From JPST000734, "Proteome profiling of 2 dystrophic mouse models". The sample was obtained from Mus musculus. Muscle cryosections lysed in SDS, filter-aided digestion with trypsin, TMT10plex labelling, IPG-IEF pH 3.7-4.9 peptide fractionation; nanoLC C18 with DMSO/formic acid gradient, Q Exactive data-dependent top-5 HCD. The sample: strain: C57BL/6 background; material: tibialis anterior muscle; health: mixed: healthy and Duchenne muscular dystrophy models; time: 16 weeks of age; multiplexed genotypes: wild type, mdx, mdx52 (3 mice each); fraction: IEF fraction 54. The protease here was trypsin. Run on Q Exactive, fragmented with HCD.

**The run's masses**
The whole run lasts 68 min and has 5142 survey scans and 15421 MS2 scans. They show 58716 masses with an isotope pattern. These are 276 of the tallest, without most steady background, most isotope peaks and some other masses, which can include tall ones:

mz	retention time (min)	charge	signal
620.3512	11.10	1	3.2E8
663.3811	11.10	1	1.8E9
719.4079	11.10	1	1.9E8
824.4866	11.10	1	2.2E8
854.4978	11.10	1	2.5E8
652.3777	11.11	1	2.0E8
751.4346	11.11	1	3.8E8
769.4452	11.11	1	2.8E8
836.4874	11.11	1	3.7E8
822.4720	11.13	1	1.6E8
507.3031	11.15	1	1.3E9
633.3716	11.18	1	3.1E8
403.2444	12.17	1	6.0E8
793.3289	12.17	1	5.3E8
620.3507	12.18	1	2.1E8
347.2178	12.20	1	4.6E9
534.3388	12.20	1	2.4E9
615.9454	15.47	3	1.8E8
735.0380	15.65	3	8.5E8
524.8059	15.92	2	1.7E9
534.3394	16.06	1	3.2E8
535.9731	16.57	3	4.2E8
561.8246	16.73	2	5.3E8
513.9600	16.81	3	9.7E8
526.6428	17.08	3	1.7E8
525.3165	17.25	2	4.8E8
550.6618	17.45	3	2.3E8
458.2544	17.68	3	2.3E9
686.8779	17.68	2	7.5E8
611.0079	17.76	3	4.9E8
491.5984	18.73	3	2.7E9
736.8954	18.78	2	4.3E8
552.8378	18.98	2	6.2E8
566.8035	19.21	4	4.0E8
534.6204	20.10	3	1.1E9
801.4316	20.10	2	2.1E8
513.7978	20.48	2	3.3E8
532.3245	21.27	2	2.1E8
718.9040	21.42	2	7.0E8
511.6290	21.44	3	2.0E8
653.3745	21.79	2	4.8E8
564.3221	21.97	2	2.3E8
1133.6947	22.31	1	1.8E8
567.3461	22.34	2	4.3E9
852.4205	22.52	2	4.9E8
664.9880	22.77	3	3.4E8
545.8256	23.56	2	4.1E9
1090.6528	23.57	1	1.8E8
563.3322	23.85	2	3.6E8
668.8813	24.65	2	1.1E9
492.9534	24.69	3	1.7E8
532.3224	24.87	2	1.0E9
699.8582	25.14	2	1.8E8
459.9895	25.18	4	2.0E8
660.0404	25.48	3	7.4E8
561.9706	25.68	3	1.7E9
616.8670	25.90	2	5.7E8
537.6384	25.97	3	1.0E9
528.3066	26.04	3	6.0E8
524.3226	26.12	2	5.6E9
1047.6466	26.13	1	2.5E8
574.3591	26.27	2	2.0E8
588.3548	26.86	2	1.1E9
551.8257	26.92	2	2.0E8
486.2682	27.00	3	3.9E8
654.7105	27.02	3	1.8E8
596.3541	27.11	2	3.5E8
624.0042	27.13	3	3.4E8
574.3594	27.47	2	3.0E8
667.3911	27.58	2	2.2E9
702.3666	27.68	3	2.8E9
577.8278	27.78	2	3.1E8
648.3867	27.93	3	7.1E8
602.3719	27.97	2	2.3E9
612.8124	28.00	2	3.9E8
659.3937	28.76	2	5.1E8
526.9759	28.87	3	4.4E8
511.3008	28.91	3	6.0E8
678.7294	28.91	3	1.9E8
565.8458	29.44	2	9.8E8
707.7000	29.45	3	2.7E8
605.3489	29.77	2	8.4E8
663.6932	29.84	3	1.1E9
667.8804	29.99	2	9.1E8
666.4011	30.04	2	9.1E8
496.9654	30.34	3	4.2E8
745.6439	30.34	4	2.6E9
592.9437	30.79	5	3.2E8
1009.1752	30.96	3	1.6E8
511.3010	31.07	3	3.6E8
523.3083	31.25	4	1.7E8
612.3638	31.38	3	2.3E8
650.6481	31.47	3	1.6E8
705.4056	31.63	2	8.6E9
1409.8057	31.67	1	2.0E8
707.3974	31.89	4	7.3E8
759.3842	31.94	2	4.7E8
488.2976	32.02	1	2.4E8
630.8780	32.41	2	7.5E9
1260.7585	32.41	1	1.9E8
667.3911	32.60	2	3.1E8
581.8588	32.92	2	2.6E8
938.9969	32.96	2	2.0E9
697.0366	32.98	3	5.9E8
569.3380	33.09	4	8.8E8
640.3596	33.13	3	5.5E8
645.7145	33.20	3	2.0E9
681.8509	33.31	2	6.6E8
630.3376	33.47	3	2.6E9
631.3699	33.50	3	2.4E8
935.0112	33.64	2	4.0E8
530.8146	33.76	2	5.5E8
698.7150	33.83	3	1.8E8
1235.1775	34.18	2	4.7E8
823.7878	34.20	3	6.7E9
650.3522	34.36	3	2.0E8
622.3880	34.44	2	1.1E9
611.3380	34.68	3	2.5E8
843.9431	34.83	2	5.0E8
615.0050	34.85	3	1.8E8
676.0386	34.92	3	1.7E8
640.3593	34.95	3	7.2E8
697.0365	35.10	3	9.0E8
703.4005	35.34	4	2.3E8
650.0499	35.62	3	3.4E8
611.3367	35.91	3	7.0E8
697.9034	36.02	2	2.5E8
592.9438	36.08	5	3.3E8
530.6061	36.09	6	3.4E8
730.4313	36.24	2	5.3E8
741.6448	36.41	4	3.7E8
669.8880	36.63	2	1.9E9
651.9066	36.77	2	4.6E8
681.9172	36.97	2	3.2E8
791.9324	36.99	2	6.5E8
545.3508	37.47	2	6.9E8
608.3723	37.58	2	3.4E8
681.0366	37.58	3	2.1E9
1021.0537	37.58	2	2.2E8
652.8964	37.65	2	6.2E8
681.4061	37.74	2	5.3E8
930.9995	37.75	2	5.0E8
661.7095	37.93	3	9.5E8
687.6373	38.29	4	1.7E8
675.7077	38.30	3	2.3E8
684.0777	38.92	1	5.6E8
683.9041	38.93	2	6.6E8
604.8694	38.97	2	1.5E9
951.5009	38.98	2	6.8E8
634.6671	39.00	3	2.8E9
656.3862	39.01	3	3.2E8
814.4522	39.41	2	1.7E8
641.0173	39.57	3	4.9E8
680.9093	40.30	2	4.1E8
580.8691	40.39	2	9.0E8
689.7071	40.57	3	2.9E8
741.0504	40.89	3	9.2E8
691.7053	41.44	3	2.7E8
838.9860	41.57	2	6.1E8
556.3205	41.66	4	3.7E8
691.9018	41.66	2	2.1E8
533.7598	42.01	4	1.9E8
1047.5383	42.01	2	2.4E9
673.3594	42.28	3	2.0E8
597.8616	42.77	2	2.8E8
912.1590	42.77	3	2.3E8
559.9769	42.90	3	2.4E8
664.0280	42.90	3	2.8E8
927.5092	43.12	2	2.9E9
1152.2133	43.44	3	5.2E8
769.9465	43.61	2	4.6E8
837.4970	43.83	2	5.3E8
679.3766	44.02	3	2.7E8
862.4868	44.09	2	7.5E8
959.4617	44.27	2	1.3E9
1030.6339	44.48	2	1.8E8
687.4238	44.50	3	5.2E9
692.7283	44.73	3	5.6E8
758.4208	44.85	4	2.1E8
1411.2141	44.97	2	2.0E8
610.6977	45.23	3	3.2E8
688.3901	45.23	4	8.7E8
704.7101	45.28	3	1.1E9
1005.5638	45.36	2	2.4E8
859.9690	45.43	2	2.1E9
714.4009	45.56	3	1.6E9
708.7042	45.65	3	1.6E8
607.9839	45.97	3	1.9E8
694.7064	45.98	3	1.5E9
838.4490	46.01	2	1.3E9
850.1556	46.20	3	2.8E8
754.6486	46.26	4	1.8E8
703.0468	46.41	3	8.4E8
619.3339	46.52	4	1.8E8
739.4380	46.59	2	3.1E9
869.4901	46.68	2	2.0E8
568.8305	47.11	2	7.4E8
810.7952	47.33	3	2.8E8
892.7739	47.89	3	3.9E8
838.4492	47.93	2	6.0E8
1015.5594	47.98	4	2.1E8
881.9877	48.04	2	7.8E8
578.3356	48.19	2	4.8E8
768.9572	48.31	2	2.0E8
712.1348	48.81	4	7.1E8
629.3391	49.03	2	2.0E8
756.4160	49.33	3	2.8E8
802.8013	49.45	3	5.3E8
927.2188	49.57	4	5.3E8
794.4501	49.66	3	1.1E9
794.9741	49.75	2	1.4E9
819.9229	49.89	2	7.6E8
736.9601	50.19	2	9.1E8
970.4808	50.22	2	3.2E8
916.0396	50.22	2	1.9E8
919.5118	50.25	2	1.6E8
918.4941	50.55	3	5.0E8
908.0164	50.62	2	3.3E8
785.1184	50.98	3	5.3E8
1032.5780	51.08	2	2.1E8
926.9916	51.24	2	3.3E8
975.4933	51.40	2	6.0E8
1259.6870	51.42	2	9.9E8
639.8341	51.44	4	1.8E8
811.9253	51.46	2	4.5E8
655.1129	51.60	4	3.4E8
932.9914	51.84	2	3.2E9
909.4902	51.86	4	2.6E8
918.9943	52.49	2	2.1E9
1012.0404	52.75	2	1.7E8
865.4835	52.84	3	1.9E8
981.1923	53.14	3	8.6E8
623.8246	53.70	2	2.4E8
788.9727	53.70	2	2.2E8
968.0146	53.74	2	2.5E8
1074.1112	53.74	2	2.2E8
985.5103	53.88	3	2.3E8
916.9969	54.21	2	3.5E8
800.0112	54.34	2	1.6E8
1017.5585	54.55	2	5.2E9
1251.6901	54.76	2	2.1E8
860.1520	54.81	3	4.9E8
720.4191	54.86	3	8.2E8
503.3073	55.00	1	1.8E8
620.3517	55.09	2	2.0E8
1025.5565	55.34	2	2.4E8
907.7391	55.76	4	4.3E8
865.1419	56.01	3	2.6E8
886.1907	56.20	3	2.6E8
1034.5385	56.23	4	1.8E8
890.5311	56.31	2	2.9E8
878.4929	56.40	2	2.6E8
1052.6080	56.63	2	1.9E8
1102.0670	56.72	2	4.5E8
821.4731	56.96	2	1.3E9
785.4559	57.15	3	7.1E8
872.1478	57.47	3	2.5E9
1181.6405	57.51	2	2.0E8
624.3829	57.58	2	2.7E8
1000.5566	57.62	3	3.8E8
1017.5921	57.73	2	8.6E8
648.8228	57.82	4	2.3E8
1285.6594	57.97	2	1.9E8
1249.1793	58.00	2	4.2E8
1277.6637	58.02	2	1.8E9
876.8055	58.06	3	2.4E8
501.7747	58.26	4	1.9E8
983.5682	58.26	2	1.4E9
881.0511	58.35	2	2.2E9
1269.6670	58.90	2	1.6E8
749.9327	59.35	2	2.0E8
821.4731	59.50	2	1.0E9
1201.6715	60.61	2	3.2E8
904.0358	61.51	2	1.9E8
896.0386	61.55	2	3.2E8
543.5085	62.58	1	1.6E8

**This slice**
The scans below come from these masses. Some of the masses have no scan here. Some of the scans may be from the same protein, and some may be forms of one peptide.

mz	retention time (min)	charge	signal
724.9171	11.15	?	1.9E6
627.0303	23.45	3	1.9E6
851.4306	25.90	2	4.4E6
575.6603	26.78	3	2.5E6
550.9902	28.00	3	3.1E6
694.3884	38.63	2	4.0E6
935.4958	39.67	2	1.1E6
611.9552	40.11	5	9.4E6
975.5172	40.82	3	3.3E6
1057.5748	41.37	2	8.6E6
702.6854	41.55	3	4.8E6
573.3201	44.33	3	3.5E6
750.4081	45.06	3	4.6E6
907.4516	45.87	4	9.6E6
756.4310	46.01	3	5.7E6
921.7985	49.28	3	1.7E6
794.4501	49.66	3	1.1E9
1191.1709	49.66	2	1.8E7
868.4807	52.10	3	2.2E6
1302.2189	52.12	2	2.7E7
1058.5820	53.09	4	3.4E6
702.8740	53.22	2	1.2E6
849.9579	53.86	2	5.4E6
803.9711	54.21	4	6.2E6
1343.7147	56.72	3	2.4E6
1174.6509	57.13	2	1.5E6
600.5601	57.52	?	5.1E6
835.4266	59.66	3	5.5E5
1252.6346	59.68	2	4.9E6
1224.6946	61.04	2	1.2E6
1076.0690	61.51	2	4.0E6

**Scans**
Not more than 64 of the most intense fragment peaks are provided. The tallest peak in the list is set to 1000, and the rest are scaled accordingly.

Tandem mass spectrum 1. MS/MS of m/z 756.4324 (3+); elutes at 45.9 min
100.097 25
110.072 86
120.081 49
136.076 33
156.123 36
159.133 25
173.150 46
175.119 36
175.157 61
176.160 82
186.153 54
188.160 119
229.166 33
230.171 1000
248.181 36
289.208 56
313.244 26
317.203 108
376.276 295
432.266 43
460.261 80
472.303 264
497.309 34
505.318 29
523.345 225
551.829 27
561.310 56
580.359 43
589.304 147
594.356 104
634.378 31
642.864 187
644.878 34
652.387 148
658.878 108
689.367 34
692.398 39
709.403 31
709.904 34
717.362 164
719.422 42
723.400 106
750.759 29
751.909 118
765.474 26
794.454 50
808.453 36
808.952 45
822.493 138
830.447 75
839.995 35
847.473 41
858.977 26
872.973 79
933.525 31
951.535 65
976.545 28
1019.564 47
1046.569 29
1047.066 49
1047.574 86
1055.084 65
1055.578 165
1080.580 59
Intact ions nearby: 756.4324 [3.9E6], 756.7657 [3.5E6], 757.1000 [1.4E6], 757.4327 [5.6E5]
Possible identities: {"[+229.1629]-SE[+14.0157]EQLK[+229.1629]EEGIEFK[+229.1629]": "85%", "anything else": "15%"}
Fragment assignments:
ion	m/z
whole tag	230.171
y1+	376.276
y2+	523.345
b4+	717.362
y3+	652.387
b3+	589.304
y5+	822.493
b9++	751.909
b1+	317.203
b7++	658.878
b8++	723.400
b6++	594.356
b2+	460.261
b11++	872.973
b5+	830.447
y6+	951.535
y7+	1080.580
a1+	289.208
a3+	561.310
imm(F)	120.081
b10++ 13C	808.952
a2+	432.266
y8++	719.422
b10++	808.453
y10++	839.995
a4+	689.367
y6-H2O+	933.525
y3-H2O+	634.378
p-NH3+++	750.759
y4+	765.474

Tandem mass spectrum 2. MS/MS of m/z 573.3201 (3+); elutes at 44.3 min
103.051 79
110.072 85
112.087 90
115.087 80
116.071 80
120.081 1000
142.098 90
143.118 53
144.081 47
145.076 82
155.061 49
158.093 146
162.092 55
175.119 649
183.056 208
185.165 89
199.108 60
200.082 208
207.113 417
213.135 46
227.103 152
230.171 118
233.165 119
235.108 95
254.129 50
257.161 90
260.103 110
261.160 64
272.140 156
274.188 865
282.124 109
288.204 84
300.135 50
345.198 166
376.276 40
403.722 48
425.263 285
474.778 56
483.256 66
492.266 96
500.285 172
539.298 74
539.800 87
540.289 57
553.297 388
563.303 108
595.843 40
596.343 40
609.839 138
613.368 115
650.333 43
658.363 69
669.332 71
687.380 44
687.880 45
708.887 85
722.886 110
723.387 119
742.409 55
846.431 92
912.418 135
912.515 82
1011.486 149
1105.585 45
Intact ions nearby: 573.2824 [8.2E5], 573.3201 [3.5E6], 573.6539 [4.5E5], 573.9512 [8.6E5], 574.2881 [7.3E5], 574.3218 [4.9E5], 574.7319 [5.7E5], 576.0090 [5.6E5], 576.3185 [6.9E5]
Possible identities: {"[+229.1629]-DFASRGIEIPEVR": "99%"}
Fragment assignments:
ion	m/z
imm(F)	120.081
y2+	274.188
y1+	175.119
b8++	553.297
y4+	500.285
b1+	345.198
internal PE	227.103
y1-NH3+	158.093
b9++	609.839
b11++ 13C	723.387
whole tag	230.171
y5+	613.368
b11++	722.886
b3+	563.303
b2+	492.266
b6-NH3+	846.431
y2-NH3+	257.161
imm(R-NH3)	112.087
y8+	912.515
b10++	658.363
y4-NH3+	483.256
internal PE-CO	199.108
y6+	742.409
b5++	403.722
y12++ 13C	687.880
b8+	1105.585
y12++	687.380
b4+	650.333
y5-NH3+	596.343

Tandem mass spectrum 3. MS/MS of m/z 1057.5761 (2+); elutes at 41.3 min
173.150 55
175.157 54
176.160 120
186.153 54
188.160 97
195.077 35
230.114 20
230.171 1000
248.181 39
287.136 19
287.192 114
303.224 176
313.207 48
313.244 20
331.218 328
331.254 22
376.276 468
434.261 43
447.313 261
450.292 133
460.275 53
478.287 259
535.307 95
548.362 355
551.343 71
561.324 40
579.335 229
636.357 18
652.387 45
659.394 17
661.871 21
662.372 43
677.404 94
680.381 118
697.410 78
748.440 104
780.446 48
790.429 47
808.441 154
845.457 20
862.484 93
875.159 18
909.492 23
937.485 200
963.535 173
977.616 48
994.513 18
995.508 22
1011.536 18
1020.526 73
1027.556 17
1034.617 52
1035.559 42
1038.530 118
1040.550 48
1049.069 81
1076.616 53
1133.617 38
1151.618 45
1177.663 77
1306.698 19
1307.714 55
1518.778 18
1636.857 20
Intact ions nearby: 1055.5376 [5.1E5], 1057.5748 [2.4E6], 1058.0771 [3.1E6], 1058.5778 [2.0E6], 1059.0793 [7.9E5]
Possible identities: {"[+229.1629]-TFTTQETITNAETAK[+229.1629]": "99%"}
Fragment assignments:
ion	m/z
whole tag	230.171
y1+	376.276
y3+	548.362
b1+	331.218
y2+	447.313
b2+	478.287
b3+	579.335
b6+	937.485
a1+	303.224
y7+	963.535
b5+	808.441
a2+	450.292
b4+	680.381
b7+	1038.530
y5+	748.440
y4+	677.404
y6+	862.484
p-NH3++	1049.069
y9+	1177.663
b7-H2O+	1020.526
a3+	551.343
b2-H2O+	460.275
y8+	1076.616
a5+	780.446
b5-H2O+	790.429
b8+	1151.618
a4+	652.387
b4-H2O+	662.372
b3-H2O+	561.324
a6+	909.492
y13+	1636.857
y6-NH3+	845.457
internal TQ	230.114
y10+	1306.698
internal TNA	287.136
y12-NH3+	1518.778
y4-H2O+	659.394

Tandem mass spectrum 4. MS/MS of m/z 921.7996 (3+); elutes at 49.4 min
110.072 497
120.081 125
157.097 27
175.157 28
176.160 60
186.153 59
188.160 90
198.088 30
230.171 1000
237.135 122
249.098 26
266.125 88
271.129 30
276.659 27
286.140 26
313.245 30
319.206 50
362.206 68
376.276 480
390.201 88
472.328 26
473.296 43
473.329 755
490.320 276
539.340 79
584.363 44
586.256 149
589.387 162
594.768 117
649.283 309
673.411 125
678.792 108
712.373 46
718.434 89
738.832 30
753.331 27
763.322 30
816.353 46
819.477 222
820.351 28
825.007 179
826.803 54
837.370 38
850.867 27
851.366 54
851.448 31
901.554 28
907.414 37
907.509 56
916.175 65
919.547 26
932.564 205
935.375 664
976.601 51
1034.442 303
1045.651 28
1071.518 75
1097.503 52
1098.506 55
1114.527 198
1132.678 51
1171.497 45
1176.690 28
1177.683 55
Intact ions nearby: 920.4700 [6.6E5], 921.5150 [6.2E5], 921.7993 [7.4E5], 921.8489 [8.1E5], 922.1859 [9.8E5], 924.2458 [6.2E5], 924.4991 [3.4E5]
Possible identities: {"[+229.1629]-C[+57.0215]SGN[+0.9840]GGGDVHQGFQSLLTEVNK[+229.1629]": "95%"}
Fragment assignments:
ion	m/z
whole tag	230.171
b8+	935.375
imm(H)	110.072
y1+	376.276
b4+	649.283
b9+	1034.442
y2+	490.320
y5+	819.477
y6+	932.564
y3+	589.387
b10++	586.256
imm(F)	120.081
internal VH	237.135
b12++	678.792
y4+	718.434
internal HQ	266.125
b1+	390.201
a1+	362.206
b15-NH3++	851.366
y8+	1132.678
b14++	816.353
b10+	1171.497
y2-NH3+	473.296
b16-H2O++	907.414
b6+	763.322
y7+	1045.651
b7+	820.351
b15-H2O++	850.867

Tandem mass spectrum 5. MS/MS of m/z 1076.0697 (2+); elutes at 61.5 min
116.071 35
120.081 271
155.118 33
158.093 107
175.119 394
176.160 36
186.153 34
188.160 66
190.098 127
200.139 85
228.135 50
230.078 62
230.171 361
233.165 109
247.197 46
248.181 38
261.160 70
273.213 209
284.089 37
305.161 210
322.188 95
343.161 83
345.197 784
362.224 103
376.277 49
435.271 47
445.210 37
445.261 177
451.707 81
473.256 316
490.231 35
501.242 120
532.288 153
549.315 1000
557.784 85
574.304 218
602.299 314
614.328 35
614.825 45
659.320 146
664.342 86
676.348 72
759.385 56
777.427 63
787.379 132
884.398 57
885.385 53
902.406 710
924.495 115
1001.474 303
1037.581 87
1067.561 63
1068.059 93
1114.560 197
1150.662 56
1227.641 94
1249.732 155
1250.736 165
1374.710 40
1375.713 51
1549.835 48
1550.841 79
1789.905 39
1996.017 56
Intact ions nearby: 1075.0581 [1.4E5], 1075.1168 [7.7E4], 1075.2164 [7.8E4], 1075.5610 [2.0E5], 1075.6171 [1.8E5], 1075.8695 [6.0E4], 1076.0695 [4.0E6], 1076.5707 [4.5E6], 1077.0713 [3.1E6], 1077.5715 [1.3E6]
Possible identities: {"[+229.1629]-DQEGQDVLLFIDNIFR": "99%"}
Fragment assignments:
ion	m/z
y4+	549.315
b1+	345.197
b6+	902.406
y1+	175.119
whole tag	230.171
b2+	473.256
b3+	602.299
b7+	1001.474
imm(F)	120.081
a3+	574.304
y2-NH3+	305.161
b8+	1114.560
a2+	445.261
y10+ 13C	1250.736
y10+	1249.732
y4-NH3+	532.288
b4+	659.320
b5+	787.379
y7+	924.495
internal LF-CO	233.165
y1-NH3+	158.093
y2+	322.188
b9+	1227.641
p-NH3++ 13C	1068.059
y8+	1037.581
y5+	664.342
internal NI-CO	200.139
internal QDV	343.161
y13+ 13C	1550.841
internal LF	261.160
p-NH3++	1067.561
y6+	777.427
internal DN	230.078
b6-H2O+	884.398
a5+	759.385
y9+	1150.662
b6-NH3+	885.385
b10+ 13C	1375.713
internal NI	228.135
y13+	1549.835
y3+	435.271
b10+	1374.710
y15-NH3+	1789.905
internal FIDN	490.231

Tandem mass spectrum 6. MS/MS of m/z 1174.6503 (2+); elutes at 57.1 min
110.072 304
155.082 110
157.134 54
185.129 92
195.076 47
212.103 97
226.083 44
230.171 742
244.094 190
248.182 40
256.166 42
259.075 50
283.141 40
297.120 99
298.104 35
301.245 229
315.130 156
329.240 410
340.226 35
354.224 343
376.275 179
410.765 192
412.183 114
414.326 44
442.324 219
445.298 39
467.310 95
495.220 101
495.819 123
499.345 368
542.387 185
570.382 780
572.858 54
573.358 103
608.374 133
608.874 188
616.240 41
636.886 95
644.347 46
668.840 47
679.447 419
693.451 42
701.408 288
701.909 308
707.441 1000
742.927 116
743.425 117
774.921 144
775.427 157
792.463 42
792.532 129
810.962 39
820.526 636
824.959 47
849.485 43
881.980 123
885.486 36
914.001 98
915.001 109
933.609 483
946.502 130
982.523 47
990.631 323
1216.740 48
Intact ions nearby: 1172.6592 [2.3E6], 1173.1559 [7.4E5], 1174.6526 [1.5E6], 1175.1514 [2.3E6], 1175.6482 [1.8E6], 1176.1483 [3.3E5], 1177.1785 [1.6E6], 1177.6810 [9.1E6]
Possible identities: {"[+229.1629]-VLGAHILGPGAGEM[+15.9949]VNEAALAL": "99%"}
Fragment assignments:
ion	m/z
b5+	707.441
b4+	570.382
whole tag	230.171
b6+	820.526
b7+	933.609
a5+	679.447
b1+	329.240
b3+	499.345
b8+	990.631
b13++ 13C	701.909
imm(H)	110.072
b13++	701.408
a1+	301.245
b2+	442.324
internal NE	244.094
b11++ 13C	608.874
a4+	542.387
b14++ 13C	775.427
internal NEA	315.130
b14++	774.921
b11++	608.374
a6+	792.532
internal PGAGE	412.183
internal GP	155.082
internal NEA-H2O	297.120
internal GPG	212.103
b12++	636.886
y2-H2O+	185.129
a2+	414.326
internal NE-H2O	226.083
internal AAL	256.166
internal GPGA	283.141

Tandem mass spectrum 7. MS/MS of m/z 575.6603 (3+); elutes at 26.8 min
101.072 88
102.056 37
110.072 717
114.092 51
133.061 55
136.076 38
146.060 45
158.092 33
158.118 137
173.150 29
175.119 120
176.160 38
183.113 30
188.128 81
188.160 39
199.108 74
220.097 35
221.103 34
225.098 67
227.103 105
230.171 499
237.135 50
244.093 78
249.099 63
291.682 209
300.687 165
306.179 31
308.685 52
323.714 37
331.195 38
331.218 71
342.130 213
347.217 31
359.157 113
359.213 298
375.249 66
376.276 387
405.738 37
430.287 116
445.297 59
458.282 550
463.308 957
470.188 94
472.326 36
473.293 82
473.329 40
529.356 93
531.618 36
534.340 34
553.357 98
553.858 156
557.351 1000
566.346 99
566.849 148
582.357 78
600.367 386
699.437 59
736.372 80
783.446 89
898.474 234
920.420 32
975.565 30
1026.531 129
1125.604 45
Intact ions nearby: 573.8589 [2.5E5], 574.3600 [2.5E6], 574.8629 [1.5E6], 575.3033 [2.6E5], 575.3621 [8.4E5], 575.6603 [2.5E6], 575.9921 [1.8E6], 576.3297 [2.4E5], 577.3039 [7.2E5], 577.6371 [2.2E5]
Possible identities: {"[+229.1629]-EVVPEDQVHSK[+229.1629]": "99%"}
Fragment assignments:
ion	m/z
b3+	557.351
y2+	463.308
imm(H)	110.072
b2+	458.282
whole tag	230.171
y1+	376.276
y3+	600.367
b1+	359.213
b6+	898.474
internal PED	342.130
y3-H2O++	291.682
y3++	300.687
b7+	1026.531
a2+	430.287
internal PE	227.103
internal PEDQ	470.188
a3+	529.356
b5+	783.446
imm(Q)	101.072
internal DQ	244.093
y3-H2O+	582.357
internal PE-CO	199.108
a1+	331.218
internal HS	225.098
y4+	699.437
y2-H2O+	445.297
internal VH	237.135
b8+	1125.604
y5-NH3++	405.738
imm(E)	102.056

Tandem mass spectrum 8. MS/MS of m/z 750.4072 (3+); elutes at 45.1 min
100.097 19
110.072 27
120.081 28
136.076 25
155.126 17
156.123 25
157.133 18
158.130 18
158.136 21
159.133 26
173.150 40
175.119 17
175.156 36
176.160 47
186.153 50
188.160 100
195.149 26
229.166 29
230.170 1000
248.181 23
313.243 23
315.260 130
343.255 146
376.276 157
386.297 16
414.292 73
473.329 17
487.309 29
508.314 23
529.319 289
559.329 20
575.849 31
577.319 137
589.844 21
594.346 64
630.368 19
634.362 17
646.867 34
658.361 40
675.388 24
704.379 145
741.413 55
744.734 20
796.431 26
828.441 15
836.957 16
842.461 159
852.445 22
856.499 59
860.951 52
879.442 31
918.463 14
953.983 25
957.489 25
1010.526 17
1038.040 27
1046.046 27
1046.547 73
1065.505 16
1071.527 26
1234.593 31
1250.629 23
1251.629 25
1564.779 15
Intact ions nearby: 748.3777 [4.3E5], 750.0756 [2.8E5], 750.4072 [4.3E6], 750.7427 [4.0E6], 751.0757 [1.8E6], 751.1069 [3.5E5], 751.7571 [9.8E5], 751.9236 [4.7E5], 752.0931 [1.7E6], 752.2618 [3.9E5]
Possible identities: {"[+229.1629]-IADEK[+229.1629]YNDTFW[+31.9898]K[+229.1629]": "90%"}
Fragment assignments:
ion	m/z
whole tag	230.170
b3+	529.319
y4+	842.461
y1+	376.276
b1+	343.255
b8++	704.379
y2-NH3+	577.319
a1+	315.260
b2+	414.292
y2+	594.346
y3+	741.413
y9++	860.951
b4+	658.361
b7++	646.867
y7+	1234.593
internal EK[+229.1629]	487.309
imm(F)	120.081
y8++	796.431
y6+	1071.527
imm(Y)	136.076
y11++	953.983
y5+	957.489
b5++	508.314
y9-NH3++	852.445
b6++	589.844
p-NH3+++	744.734
a4+	630.368
a2+	386.297
b10++	828.441
y10++	918.463

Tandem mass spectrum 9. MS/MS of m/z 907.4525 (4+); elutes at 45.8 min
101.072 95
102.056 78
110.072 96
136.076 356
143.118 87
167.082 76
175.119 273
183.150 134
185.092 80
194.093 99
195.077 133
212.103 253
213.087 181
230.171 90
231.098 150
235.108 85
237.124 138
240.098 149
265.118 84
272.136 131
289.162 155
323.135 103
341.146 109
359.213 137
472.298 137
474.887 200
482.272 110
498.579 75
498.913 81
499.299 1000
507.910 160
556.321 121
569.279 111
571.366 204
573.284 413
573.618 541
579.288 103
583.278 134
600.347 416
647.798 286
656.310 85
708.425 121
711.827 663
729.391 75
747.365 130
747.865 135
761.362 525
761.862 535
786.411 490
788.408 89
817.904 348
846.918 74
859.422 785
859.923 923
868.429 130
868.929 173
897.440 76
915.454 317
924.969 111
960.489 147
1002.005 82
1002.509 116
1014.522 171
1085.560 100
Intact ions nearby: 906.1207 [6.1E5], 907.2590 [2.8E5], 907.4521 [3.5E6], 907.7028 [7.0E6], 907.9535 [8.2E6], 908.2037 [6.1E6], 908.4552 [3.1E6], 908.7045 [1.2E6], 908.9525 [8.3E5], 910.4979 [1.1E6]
Possible identities: {"[+229.1629]-EIVHC[+57.0215]C[+57.0215]HEQVLTLATEQTYAVEGETPINR": "99%"}
Fragment assignments:
ion	m/z
y4+	499.299
b12-H2O++ 13C	859.923
b12-H2O++	859.422
b9++	711.827
b10++ 13C	761.862
b10++	761.362
y7+	786.411
y5+	600.347
imm(Y)	136.076
b11++	817.904
y8+	915.454
b8++	647.798
y1+	175.119
b3+	571.366
b9+++	474.887
internal TE-H2O	213.087
b12++ 13C	868.929
y9+	1014.522
b10+++	507.910
y2+	289.162
internal TE	231.098
b14++	960.489
internal TY-CO	237.124
b2+	472.298
b1+	359.213
b7++	583.278
y2-NH3+	272.136
b12++	868.429
b4+	708.425
b15-H2O++ 13C	1002.509
b13++	924.969
y4-NH3+	482.272
b12+++	579.288
y10+	1085.560
imm(H)	110.072
imm(Q)	101.072
whole tag	230.171
internal YA	235.108
internal TY	265.118
b15-H2O++	1002.005
imm(E)	102.056
y8-H2O+	897.440
y6+	729.391

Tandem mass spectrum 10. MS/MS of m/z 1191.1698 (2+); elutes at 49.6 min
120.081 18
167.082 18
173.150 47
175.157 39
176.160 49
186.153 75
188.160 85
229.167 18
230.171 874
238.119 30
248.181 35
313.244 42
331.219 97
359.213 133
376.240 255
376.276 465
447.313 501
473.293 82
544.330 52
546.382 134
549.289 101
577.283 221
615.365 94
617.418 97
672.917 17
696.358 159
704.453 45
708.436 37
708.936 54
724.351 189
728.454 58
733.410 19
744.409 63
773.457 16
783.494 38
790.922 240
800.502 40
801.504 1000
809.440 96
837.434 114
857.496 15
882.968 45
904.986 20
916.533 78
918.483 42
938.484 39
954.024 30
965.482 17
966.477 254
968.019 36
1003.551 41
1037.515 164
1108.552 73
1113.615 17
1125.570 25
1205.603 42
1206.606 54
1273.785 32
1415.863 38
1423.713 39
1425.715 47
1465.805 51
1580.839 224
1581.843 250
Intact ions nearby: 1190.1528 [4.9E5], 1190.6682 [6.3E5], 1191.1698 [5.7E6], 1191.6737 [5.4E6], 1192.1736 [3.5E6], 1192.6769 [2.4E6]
Possible identities: {"[+229.1629]-EW[+31.9898]FLEAAK[+229.1629]DPSAVAK[+229.1629]": "90%"}
Fragment assignments:
ion	m/z
y6+	801.504
whole tag	230.171
y2+	447.313
y1+	376.276
b5+	966.477
b9+ 13C	1581.843
b9++	790.922
b9+	1580.839
b2+	577.283
b3+	724.351
b6+	1037.515
a3+	696.358
y3+	546.382
b1+	359.213
b4+	837.434
a2+	549.289
a1+	331.219
y4+	617.418
a4+	809.440
internal AAK[+229.1629]D	615.365
internal K[+229.1629]D	473.293
y7+	916.533
b7+	1108.552
y10++ 13C	708.936
internal AK[+229.1629]D	544.330
b8+	1465.805
b11++	882.968
y5+	704.453
b12++	918.483
a5+	938.484
y10+	1415.863
y6-H2O+	783.494
y10++	708.436
b13++	968.019
y8+	1273.785
b8++	733.410
imm(F)	120.081
y9++	672.917

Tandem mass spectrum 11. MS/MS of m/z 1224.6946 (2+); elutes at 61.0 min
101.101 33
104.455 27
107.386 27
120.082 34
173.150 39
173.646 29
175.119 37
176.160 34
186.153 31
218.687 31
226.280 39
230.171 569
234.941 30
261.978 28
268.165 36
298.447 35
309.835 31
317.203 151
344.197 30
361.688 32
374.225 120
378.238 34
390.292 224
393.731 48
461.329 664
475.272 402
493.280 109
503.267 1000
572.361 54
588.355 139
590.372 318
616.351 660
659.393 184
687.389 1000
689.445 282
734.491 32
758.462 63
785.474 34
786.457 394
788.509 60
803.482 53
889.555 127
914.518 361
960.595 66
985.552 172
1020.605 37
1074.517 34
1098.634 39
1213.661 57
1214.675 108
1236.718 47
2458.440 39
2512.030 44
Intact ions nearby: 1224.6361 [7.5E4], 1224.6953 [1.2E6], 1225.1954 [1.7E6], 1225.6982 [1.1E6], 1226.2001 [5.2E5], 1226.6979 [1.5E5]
Possible identities: unknown

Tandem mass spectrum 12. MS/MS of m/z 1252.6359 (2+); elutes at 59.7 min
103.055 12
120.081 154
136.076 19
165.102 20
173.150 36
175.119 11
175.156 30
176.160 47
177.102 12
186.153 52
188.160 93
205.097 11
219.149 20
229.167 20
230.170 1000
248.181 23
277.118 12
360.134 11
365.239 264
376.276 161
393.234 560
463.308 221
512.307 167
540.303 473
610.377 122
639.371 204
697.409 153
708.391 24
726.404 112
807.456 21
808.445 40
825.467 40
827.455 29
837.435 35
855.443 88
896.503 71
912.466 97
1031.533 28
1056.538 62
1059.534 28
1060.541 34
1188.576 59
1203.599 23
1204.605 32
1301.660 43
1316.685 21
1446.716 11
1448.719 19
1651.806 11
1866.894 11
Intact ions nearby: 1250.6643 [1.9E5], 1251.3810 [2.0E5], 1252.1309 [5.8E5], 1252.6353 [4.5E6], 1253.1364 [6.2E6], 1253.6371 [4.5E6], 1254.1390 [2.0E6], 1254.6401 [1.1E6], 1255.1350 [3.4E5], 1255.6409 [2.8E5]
Possible identities: {"[+229.1629]-YFVSEGFELFC[+57.0215]AQSFSK[+229.1629]": "99%"}
Fragment assignments:
ion	m/z
whole tag	230.170
b1+	393.234
b2+	540.303
a1+	365.239
y2+	463.308
b3+	639.371
a2+	512.307
y1+	376.276
imm(F)	120.081
y4+	697.409
y3+	610.377
b4+	726.404
b6+	912.466
b5+	855.443
y6+	896.503
y7+	1056.538
b8+	1188.576
b9+	1301.660
y5+	825.467
y5-NH3+	808.445
b5-H2O+	837.435
b7+ 13C	1060.541
y8+ 13C	1204.605
a5+	827.455
b7+	1059.534
b4-H2O+	708.391
y8+	1203.599
y5-H2O+	807.456
y9+	1316.685
imm(Y)	136.076
b10+	1448.719
internal FE	277.118
internal GF-CO	177.102
internal C[+57.0215]AQ	360.134
internal GF	205.097

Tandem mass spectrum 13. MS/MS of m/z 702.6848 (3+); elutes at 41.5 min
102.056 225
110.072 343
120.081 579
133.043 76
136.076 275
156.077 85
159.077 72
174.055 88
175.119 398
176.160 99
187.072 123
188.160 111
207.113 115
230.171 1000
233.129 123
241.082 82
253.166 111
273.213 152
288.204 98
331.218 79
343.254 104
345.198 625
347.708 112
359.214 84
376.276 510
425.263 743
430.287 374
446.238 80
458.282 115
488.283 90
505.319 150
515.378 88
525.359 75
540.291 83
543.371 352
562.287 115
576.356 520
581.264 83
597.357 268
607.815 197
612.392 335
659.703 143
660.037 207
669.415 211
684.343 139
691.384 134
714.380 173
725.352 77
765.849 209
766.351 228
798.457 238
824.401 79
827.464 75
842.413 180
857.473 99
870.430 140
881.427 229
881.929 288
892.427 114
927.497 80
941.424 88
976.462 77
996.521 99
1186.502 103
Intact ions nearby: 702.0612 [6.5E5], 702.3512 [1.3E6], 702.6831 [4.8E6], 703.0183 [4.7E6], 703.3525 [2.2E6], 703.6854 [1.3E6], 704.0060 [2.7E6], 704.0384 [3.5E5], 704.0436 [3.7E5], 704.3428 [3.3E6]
Possible identities: {"[+229.1629]-DIRPYC[+57.0215]YW[+31.9898]DAEK[+229.1629]": "90%"}
Fragment assignments:
ion	m/z
whole tag	230.171
b1+	345.198
y3+	576.356
y1+	376.276
a2+	430.287
y11++ 13C	881.929
imm(Y)	136.076
b3-NH3+	597.357
y11++	881.427
b9++ 13C	766.351
imm(E)	102.056
b9++	765.849
y2+	505.319
y4+	691.384
b2+	458.282
y5-NH3+	892.427
b4-NH3++	347.708
y2++	253.166
b5-NH3+	857.473
imm(C(cam))	133.043

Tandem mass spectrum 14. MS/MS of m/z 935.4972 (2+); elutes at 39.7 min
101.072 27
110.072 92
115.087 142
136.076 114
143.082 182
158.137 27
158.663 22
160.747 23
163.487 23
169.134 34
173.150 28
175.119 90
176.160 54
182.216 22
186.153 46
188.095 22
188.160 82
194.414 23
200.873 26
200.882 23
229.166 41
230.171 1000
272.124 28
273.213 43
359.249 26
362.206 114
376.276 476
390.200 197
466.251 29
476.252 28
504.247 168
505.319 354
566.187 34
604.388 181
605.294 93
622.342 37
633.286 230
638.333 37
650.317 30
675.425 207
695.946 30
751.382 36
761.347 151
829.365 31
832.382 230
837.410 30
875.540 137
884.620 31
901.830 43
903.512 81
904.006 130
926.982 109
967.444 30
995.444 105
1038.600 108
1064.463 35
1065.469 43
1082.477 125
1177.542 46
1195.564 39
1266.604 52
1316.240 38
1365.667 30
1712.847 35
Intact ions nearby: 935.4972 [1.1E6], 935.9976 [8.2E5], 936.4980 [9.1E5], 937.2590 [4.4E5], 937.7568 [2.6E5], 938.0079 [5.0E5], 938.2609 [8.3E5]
Possible identities: {"[+229.1629]-C[+57.0215]NEQAYSIAVEK[+229.1629]": "99%"}
Fragment assignments:
ion	m/z
whole tag	230.171
y1+	376.276
y2+	505.319
b3+	633.286
b5+	832.382
y4+	675.425
b1+	390.200
y3+	604.388
b2+	504.247
b4+	761.347
y6+	875.540
b7+	1082.477
imm(Y)	136.076
a1+	362.206
p-NH3++	926.982
y7+	1038.600
b6+	995.444
a3+	605.294
b9+	1266.604
b8-H2O+	1177.542
b7-H2O+ 13C	1065.469
b8+	1195.564
b7-H2O+	1064.463
b10+	1365.667
a2+	476.252
imm(Q)	101.072
y1-NH3+	359.249

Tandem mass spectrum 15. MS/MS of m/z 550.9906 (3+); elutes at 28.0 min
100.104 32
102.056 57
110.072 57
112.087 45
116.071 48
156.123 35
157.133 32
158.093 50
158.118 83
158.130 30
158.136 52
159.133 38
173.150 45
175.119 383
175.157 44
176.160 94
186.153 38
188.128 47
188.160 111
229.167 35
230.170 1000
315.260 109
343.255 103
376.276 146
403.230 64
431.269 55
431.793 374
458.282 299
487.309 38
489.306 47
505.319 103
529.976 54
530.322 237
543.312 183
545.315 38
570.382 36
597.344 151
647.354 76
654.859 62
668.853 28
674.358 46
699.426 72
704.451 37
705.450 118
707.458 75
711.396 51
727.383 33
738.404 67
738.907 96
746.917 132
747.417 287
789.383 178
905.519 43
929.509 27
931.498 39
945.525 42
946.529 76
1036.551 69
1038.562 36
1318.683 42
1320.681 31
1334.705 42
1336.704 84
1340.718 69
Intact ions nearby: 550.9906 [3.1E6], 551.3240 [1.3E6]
Possible identities: unassigned

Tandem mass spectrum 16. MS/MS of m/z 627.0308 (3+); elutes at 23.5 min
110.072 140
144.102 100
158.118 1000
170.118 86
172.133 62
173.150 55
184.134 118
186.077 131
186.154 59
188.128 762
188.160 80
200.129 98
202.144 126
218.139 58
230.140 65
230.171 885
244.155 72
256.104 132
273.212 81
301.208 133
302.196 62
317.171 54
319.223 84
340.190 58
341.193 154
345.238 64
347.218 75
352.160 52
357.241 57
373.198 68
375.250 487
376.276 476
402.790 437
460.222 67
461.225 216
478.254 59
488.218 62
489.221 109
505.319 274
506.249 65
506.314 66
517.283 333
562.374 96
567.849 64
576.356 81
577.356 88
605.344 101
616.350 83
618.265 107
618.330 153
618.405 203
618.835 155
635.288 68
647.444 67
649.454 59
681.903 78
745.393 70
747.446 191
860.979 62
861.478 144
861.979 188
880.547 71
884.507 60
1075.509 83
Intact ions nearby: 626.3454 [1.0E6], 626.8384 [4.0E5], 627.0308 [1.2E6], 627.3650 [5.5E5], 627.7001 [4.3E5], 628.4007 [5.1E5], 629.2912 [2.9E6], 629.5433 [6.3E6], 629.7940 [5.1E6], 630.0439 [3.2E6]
Possible identities: {"[+229.1629]-ATDVESQDAK[+229.1629]K[+229.1629]": "98%"}
Fragment assignments:
ion	m/z
whole tag	230.171
y1+	376.276
y3++	402.790
b3+	517.283
b1+	301.208
b8+	1075.509
b4+	616.350
a1+	273.212
y8++	681.903
b5+	745.393
y6++	567.849

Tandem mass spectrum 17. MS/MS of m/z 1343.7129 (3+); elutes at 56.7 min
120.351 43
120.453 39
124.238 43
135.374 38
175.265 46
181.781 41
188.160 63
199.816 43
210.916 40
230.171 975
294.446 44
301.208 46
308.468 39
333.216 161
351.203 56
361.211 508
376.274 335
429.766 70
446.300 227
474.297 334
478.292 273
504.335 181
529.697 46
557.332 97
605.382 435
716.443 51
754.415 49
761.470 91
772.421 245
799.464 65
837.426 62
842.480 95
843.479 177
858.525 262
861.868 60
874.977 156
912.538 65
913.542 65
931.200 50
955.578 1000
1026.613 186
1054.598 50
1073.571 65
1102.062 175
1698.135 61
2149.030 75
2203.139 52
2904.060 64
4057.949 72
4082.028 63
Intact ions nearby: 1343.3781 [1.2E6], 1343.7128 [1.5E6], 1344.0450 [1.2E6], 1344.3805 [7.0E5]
Possible identities: {"[+229.1629]-MIM[+15.9949]TN[+0.9840]PIATGK[+229.1629]DPTFDTITYEWAPPGVTQK[+229.1629] with an M+1 precursor": "60%", "[+229.1629]-MIM[+15.9949]TNPIATGK[+229.1629]DPTFDTITYEWAPPGVTQK[+229.1629] with an M+2 precursor": "20%", "[+229.1629]-MIMTNPIATGK[+229.1629]DPTFDTITYEW[+15.9949]APPGVTQK[+229.1629] with an M+2 precursor": "10%", "anything else": "10%"}
Fragment assignments, taking the likeliest candidate:
ion	m/z
y7+	955.578
whole tag	230.171
b1+	361.211
y3+	605.382
y1+	376.274
b2+	474.297
y7++	478.292
y6+	858.525
a2+	446.300
y8+	1026.613
y2+	504.335
a1+	333.216
b12++	874.977
b3-CH4SO+	557.332
y5+	761.470
y6++	429.766
internal PPGV	351.203

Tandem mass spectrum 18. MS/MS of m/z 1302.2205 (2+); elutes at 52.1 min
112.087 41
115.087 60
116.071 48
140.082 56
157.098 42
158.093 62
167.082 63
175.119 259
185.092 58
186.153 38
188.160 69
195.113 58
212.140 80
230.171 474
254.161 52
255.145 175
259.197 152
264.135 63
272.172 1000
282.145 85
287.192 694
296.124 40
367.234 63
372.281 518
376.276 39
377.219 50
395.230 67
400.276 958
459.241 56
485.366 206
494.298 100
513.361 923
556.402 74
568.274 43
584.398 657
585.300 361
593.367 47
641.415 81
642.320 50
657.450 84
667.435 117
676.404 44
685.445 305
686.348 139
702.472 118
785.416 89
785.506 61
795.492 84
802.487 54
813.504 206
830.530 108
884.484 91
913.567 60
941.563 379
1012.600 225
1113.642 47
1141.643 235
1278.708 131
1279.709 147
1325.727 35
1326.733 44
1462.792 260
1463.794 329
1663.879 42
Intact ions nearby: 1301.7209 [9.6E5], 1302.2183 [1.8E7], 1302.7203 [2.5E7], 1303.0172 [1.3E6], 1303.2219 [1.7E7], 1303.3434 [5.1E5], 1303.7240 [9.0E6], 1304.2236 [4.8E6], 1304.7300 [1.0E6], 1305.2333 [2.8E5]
Possible identities: {"[+229.1629]-GLLATQQAEPSPPSIVVTPSEPR": "99%"}
Fragment assignments:
ion	m/z
y2+	272.172
b2+	400.276
b3+	513.361
b1+	287.192
b4+	584.398
a2+	372.281
whole tag	230.171
b7+	941.563
y5+	585.300
y14+ 13C	1463.794
b5+	685.445
y14+	1462.792
y1+	175.119
b9+	1141.643
b8+	1012.600
a3+	485.366
b6+	813.504
y2-NH3+	255.145
a1+	259.197
y12+ 13C	1279.709
y6+	686.348
y12+	1278.708
b5-H2O+	667.435
internal PPSIV	494.298
y8+	884.484
y7+	785.416
internal PSP	282.145
a5+	657.450
b6-H2O+	795.492
a4+	556.402
internal PPSI	395.230
internal PS-H2O	167.082
internal PSP-H2O	264.135
y1-NH3+	158.093
a6+	785.506
a7+	913.567
internal PP	195.113
internal PS	185.092
y2-H2O+	254.161
internal PPSIVV	593.367
a9+	1113.642
b11+ 13C	1326.733
y5-NH3+	568.274
internal PS-CO	157.098
imm(R-NH3)	112.087
b11+	1325.727

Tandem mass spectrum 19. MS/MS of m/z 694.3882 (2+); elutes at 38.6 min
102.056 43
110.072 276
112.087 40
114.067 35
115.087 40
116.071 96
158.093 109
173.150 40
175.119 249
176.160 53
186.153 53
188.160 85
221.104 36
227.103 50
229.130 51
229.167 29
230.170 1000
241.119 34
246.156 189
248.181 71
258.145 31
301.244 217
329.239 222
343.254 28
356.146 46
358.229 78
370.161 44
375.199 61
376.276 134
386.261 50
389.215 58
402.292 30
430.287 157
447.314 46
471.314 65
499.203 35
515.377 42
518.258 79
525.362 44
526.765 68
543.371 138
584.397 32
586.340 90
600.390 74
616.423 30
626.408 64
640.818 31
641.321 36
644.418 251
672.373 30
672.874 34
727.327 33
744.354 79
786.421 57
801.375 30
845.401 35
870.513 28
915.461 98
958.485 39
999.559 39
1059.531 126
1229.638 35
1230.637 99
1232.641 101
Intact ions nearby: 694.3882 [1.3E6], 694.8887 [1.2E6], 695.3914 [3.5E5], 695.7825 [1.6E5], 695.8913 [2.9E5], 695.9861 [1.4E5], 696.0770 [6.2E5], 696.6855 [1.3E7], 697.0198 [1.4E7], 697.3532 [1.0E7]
Possible identities: {"[+229.1629]-VTLTPEEE[+14.0157]AR": "85%", "[+229.1629]-VTLTPEE[+14.0157]EAR": "5%"}
These differ only in where the modification sits.
Fragment assignments, taking the likeliest candidate:
ion	m/z
whole tag	230.170
b4+	644.418
y1+	175.119
b1+	329.239
a1+	301.244
y2+	246.156
b2+	430.287
b3+	543.371
y9+	1059.531
y1-NH3+	158.093
y4+	518.258
y6+	744.354
b4-H2O+	626.408
y3+	389.215
y2-NH3+	229.130
internal PEE	356.146
b3-H2O+	525.362
imm(E)	102.056
a3+	515.377
imm(R-NH3)	112.087
y8+	958.485
b7+	999.559
y7+	845.401
internal PEEE[+14.0157]	499.203
y6-NH3+	727.327
a2+	402.292
a4+	616.423
b6+	870.513

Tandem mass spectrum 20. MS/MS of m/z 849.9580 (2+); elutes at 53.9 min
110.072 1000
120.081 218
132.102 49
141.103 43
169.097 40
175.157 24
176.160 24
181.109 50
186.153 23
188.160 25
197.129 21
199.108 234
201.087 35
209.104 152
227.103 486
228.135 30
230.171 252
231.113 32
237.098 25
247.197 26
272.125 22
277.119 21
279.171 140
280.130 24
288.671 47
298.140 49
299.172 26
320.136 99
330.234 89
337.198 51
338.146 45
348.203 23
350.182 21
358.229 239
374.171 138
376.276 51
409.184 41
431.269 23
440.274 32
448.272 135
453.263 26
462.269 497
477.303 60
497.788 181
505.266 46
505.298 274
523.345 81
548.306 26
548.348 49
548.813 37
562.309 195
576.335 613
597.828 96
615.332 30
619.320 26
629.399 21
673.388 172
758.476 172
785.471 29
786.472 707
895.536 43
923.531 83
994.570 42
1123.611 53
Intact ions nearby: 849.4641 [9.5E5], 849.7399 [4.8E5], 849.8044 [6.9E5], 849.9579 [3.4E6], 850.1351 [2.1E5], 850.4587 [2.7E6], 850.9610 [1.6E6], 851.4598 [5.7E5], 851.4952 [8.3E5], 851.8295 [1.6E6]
Possible identities: {"[+229.1629]-QFAPIHAEAPEFI": "99%"}
Fragment assignments:
ion	m/z
imm(H)	110.072
b5+	786.472
b3+	576.335
b6++	462.269
internal PE	227.103
b2+	505.298
whole tag	230.171
b1+	358.229
internal PE-CO	199.108
imm(F)	120.081
b8++	562.309
b7++	497.788
b4+	673.388
a5+	758.476
internal HA	209.104
y2+	279.171
internal PEF	374.171
internal HAE-H2O	320.136
b9++	597.828
a1+	330.234
b6+	923.531
a2+	477.303
b8+	1123.611
internal HA-CO	181.109
internal EAP	298.140
y1+	132.102
y4+	505.266
internal HAE	338.146
internal AP-CO	141.103
a6+	895.536
b7+	994.570
internal HAEA	409.184
internal AP	169.097
internal AE	201.087
internal PIHAEA	619.320
b6-H2O++	453.263
internal EAP-H2O	280.130
internal PIH	348.203
internal AEA	272.125
internal EF	277.119

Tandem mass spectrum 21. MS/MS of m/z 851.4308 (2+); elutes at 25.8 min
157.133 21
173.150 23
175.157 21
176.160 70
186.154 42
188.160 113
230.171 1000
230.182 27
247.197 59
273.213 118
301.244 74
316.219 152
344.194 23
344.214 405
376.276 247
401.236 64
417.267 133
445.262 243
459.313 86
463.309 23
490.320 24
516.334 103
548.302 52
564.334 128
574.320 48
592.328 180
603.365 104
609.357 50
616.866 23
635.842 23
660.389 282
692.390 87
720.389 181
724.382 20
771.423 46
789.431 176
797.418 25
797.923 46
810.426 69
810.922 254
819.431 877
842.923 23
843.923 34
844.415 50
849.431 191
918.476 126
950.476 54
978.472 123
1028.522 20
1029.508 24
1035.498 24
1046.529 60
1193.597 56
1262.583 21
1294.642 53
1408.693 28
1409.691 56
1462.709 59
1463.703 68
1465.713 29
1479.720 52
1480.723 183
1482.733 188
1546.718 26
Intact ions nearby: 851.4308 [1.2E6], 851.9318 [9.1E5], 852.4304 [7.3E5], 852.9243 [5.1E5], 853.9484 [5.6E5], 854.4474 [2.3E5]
Possible identities: {"[+229.1629]-NTFQEEGSGM[+15.9949]K[+229.1629]": "99%"}
Fragment assignments:
ion	m/z
whole tag	230.171
p-CH4SO++	819.431
b1+	344.214
y5-CH4SO+	660.389
y1+	376.276
b2+	445.262
b5+	849.431
b4+	720.389
b3+	592.328
y6-CH4SO+	789.431
a1+	316.219
a2+	417.267
a3+	564.334
y7-CH4SO+	918.476
b6+	978.472
y4-CH4SO+	603.365
y3-CH4SO+	516.334
a4+	692.390
y2-CH4SO+	459.313
y8-CH4SO+	1046.529
y9-CH4SO+	1193.597
a6+	950.476
y10-CH4SO+	1294.642
b3-H2O+	574.320
b7+	1035.498
p-NH3++	842.923
b10-CH4SO+	1262.583
y5+	724.382

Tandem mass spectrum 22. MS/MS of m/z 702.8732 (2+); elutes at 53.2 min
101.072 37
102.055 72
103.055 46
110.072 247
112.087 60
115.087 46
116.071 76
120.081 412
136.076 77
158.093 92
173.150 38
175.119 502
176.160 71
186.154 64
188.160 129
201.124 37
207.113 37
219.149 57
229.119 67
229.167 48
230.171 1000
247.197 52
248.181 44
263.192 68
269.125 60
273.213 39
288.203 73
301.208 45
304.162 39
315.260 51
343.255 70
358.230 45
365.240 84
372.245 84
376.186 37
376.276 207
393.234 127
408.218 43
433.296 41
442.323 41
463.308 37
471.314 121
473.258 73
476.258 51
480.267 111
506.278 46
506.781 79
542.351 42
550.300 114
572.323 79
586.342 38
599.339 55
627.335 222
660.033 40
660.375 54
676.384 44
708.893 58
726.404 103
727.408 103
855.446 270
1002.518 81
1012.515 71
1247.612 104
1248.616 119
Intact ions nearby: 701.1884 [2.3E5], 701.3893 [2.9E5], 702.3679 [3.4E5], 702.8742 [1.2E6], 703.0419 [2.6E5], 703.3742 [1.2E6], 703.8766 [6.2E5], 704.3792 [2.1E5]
Possible identities: {"[+229.1629]-YSFVEFVER": "99%"}
Fragment assignments:
ion	m/z
whole tag	230.171
y1+	175.119
imm(F)	120.081
b5+	855.446
b3+	627.335
b1+	393.234
y4+	550.300
b2+	480.267
b4+	726.404
y1-NH3+	158.093
a1+	365.240
b6+	1002.518
imm(Y)	136.076
imm(E)	102.055
y8+	1012.515
imm(R-NH3)	112.087
a3+	599.339
y2+	304.162
internal FVE	376.186

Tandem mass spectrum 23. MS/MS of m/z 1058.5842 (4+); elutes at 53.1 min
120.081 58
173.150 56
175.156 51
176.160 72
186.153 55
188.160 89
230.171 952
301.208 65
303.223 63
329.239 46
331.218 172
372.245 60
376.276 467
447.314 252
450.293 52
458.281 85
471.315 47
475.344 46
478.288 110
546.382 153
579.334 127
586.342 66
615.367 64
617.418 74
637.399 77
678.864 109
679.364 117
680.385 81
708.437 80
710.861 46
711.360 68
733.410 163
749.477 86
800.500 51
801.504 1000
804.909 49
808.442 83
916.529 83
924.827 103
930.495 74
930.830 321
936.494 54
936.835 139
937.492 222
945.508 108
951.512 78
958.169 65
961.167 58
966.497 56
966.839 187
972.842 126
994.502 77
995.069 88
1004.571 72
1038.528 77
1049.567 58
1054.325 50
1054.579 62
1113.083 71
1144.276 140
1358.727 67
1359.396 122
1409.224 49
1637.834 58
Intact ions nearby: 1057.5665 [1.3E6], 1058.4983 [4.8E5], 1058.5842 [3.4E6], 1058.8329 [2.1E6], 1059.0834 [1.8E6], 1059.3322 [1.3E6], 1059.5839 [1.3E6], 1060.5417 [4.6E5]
Relative to scan 3, the neutral mass is about 2117.17 Da heavier. The peaks in common include that scan's b2+, b3+, b4+, b5+, b6+, b7+, y1+ and y2+.
Possible identities: {"[+229.1629]-TFTTQETITNAETAK[+229.1629]EW[+15.9949]FLEAAK[+229.1629]DPSAVAK[+229.1629]": "65%", "anything else": "35%"}
Fragment assignments:
ion	m/z
y6+	801.504
whole tag	230.171
y1+	376.276
y2+	447.314
b6+	937.492
b1+	331.218
y3+	546.382
b24+++	1144.276
b3+	579.334
b2+	478.288
y14-H2O++	995.069
b5+	808.442
y7+	916.529
b4+	680.385
y10++	708.437
y8++	637.399
b7+	1038.528
y4+	617.418
b16++	1113.083
internal AAK[+229.1629]D	615.367
a1+	303.223
p-NH3++++ 13C	1054.579
imm(F)	120.081
a2+	450.293
p-NH3++++	1054.325

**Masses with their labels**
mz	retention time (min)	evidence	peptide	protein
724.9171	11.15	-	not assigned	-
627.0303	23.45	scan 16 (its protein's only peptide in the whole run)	[+229.1629]-ATDVESQDAK[+229.1629]K[+229.1629]	Znf830 (rests on one peptide)
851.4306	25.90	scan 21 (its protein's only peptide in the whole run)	[+229.1629]-NTFQEEGSGM[+15.9949]K[+229.1629]	Samd4a (rests on one peptide)
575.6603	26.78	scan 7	[+229.1629]-EVVPEDQVHSK[+229.1629]	Eci1
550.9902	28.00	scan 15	not assigned	-
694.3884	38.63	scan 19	[+229.1629]-VTLTPEEE[+14.0157]AR (site uncertain)	Ldha
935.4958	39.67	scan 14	[+229.1629]-C[+57.0215]NEQAYSIAVEK[+229.1629]	Ndufs2
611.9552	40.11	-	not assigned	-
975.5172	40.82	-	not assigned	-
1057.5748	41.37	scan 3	[+229.1629]-TFTTQETITNAETAK[+229.1629]	Gpi
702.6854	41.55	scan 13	[+229.1629]-DIRPYC[+57.0215]YW[+31.9898]DAEK[+229.1629]	Got1
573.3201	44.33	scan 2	[+229.1629]-DFASRGIEIPEVR	Dld
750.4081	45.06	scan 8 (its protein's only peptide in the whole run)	[+229.1629]-IADEK[+229.1629]YNDTFW[+31.9898]K[+229.1629]	Hsp90b1 (rests on one peptide)
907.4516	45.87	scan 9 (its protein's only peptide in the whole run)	[+229.1629]-EIVHC[+57.0215]C[+57.0215]HEQVLTLATEQTYAVEGETPINR	Popdc2 (rests on one peptide)
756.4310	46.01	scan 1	[+229.1629]-SE[+14.0157]EQLK[+229.1629]EEGIEFK[+229.1629]	Dld
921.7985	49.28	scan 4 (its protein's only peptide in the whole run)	[+229.1629]-C[+57.0215]SGN[+0.9840]GGGDVHQGFQSLLTEVNK[+229.1629]	Serpinb6 (rests on one peptide)
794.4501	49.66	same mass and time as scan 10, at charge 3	[+229.1629]-EW[+31.9898]FLEAAK[+229.1629]DPSAVAK[+229.1629]	Gpi
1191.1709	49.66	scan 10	[+229.1629]-EW[+31.9898]FLEAAK[+229.1629]DPSAVAK[+229.1629]	Gpi
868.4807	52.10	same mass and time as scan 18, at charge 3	[+229.1629]-GLLATQQAEPSPPSIVVTPSEPR	Speg
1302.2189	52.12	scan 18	[+229.1629]-GLLATQQAEPSPPSIVVTPSEPR	Speg
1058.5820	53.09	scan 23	[+229.1629]-TFTTQETITNAETAK[+229.1629]EW[+15.9949]FLEAAK[+229.1629]DPSAVAK[+229.1629] (uncertain)	Gpi, if the peptide is right
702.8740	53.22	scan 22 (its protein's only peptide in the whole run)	[+229.1629]-YSFVEFVER	Myo7a (rests on one peptide)
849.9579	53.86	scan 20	[+229.1629]-QFAPIHAEAPEFI	Atp5f1b
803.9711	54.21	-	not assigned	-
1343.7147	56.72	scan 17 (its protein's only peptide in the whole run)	[+229.1629]-MIM[+15.9949]TN[+0.9840]PIATGK[+229.1629]DPTFDTITYEWAPPGVTQK[+229.1629] with an M+1 precursor (modification uncertain)	Lmcd1 (rests on one peptide)
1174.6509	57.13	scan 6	[+229.1629]-VLGAHILGPGAGEM[+15.9949]VNEAALAL	Dld
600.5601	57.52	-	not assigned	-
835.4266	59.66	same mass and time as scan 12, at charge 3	[+229.1629]-YFVSEGFELFC[+57.0215]AQSFSK[+229.1629]	Got1
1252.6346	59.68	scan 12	[+229.1629]-YFVSEGFELFC[+57.0215]AQSFSK[+229.1629]	Got1
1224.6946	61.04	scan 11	not assigned	-
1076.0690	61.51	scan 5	[+229.1629]-DQEGQDVLLFIDNIFR	Atp5f1b

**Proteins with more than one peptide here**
- Scans 1, 2 and 6: 3 peptides of Dihydrolipoyl dehydrogenase, mitochondrial (Dld, O08749). These scans cover residues 105-117, 405-417 and 450-471 of its 509 residues.
- Scans 3 and 10: 2 peptides of Glucose-6-phosphate isomerase (Gpi, P06745). These scans cover residues 212-241 of its 558 residues. Scan 23 may belong here too.
- Scans 5 and 20: 2 peptides of ATP synthase F(1) complex catalytic subunit beta, mitochondrial (Atp5f1b, P56480). These scans cover residues 162-174 and 295-310 of its 529 residues.
- Scans 12 and 13: 2 peptides of Aspartate aminotransferase, cytoplasmic (Got1, P05201). These scans cover residues 155-166 and 243-259 of its 413 residues.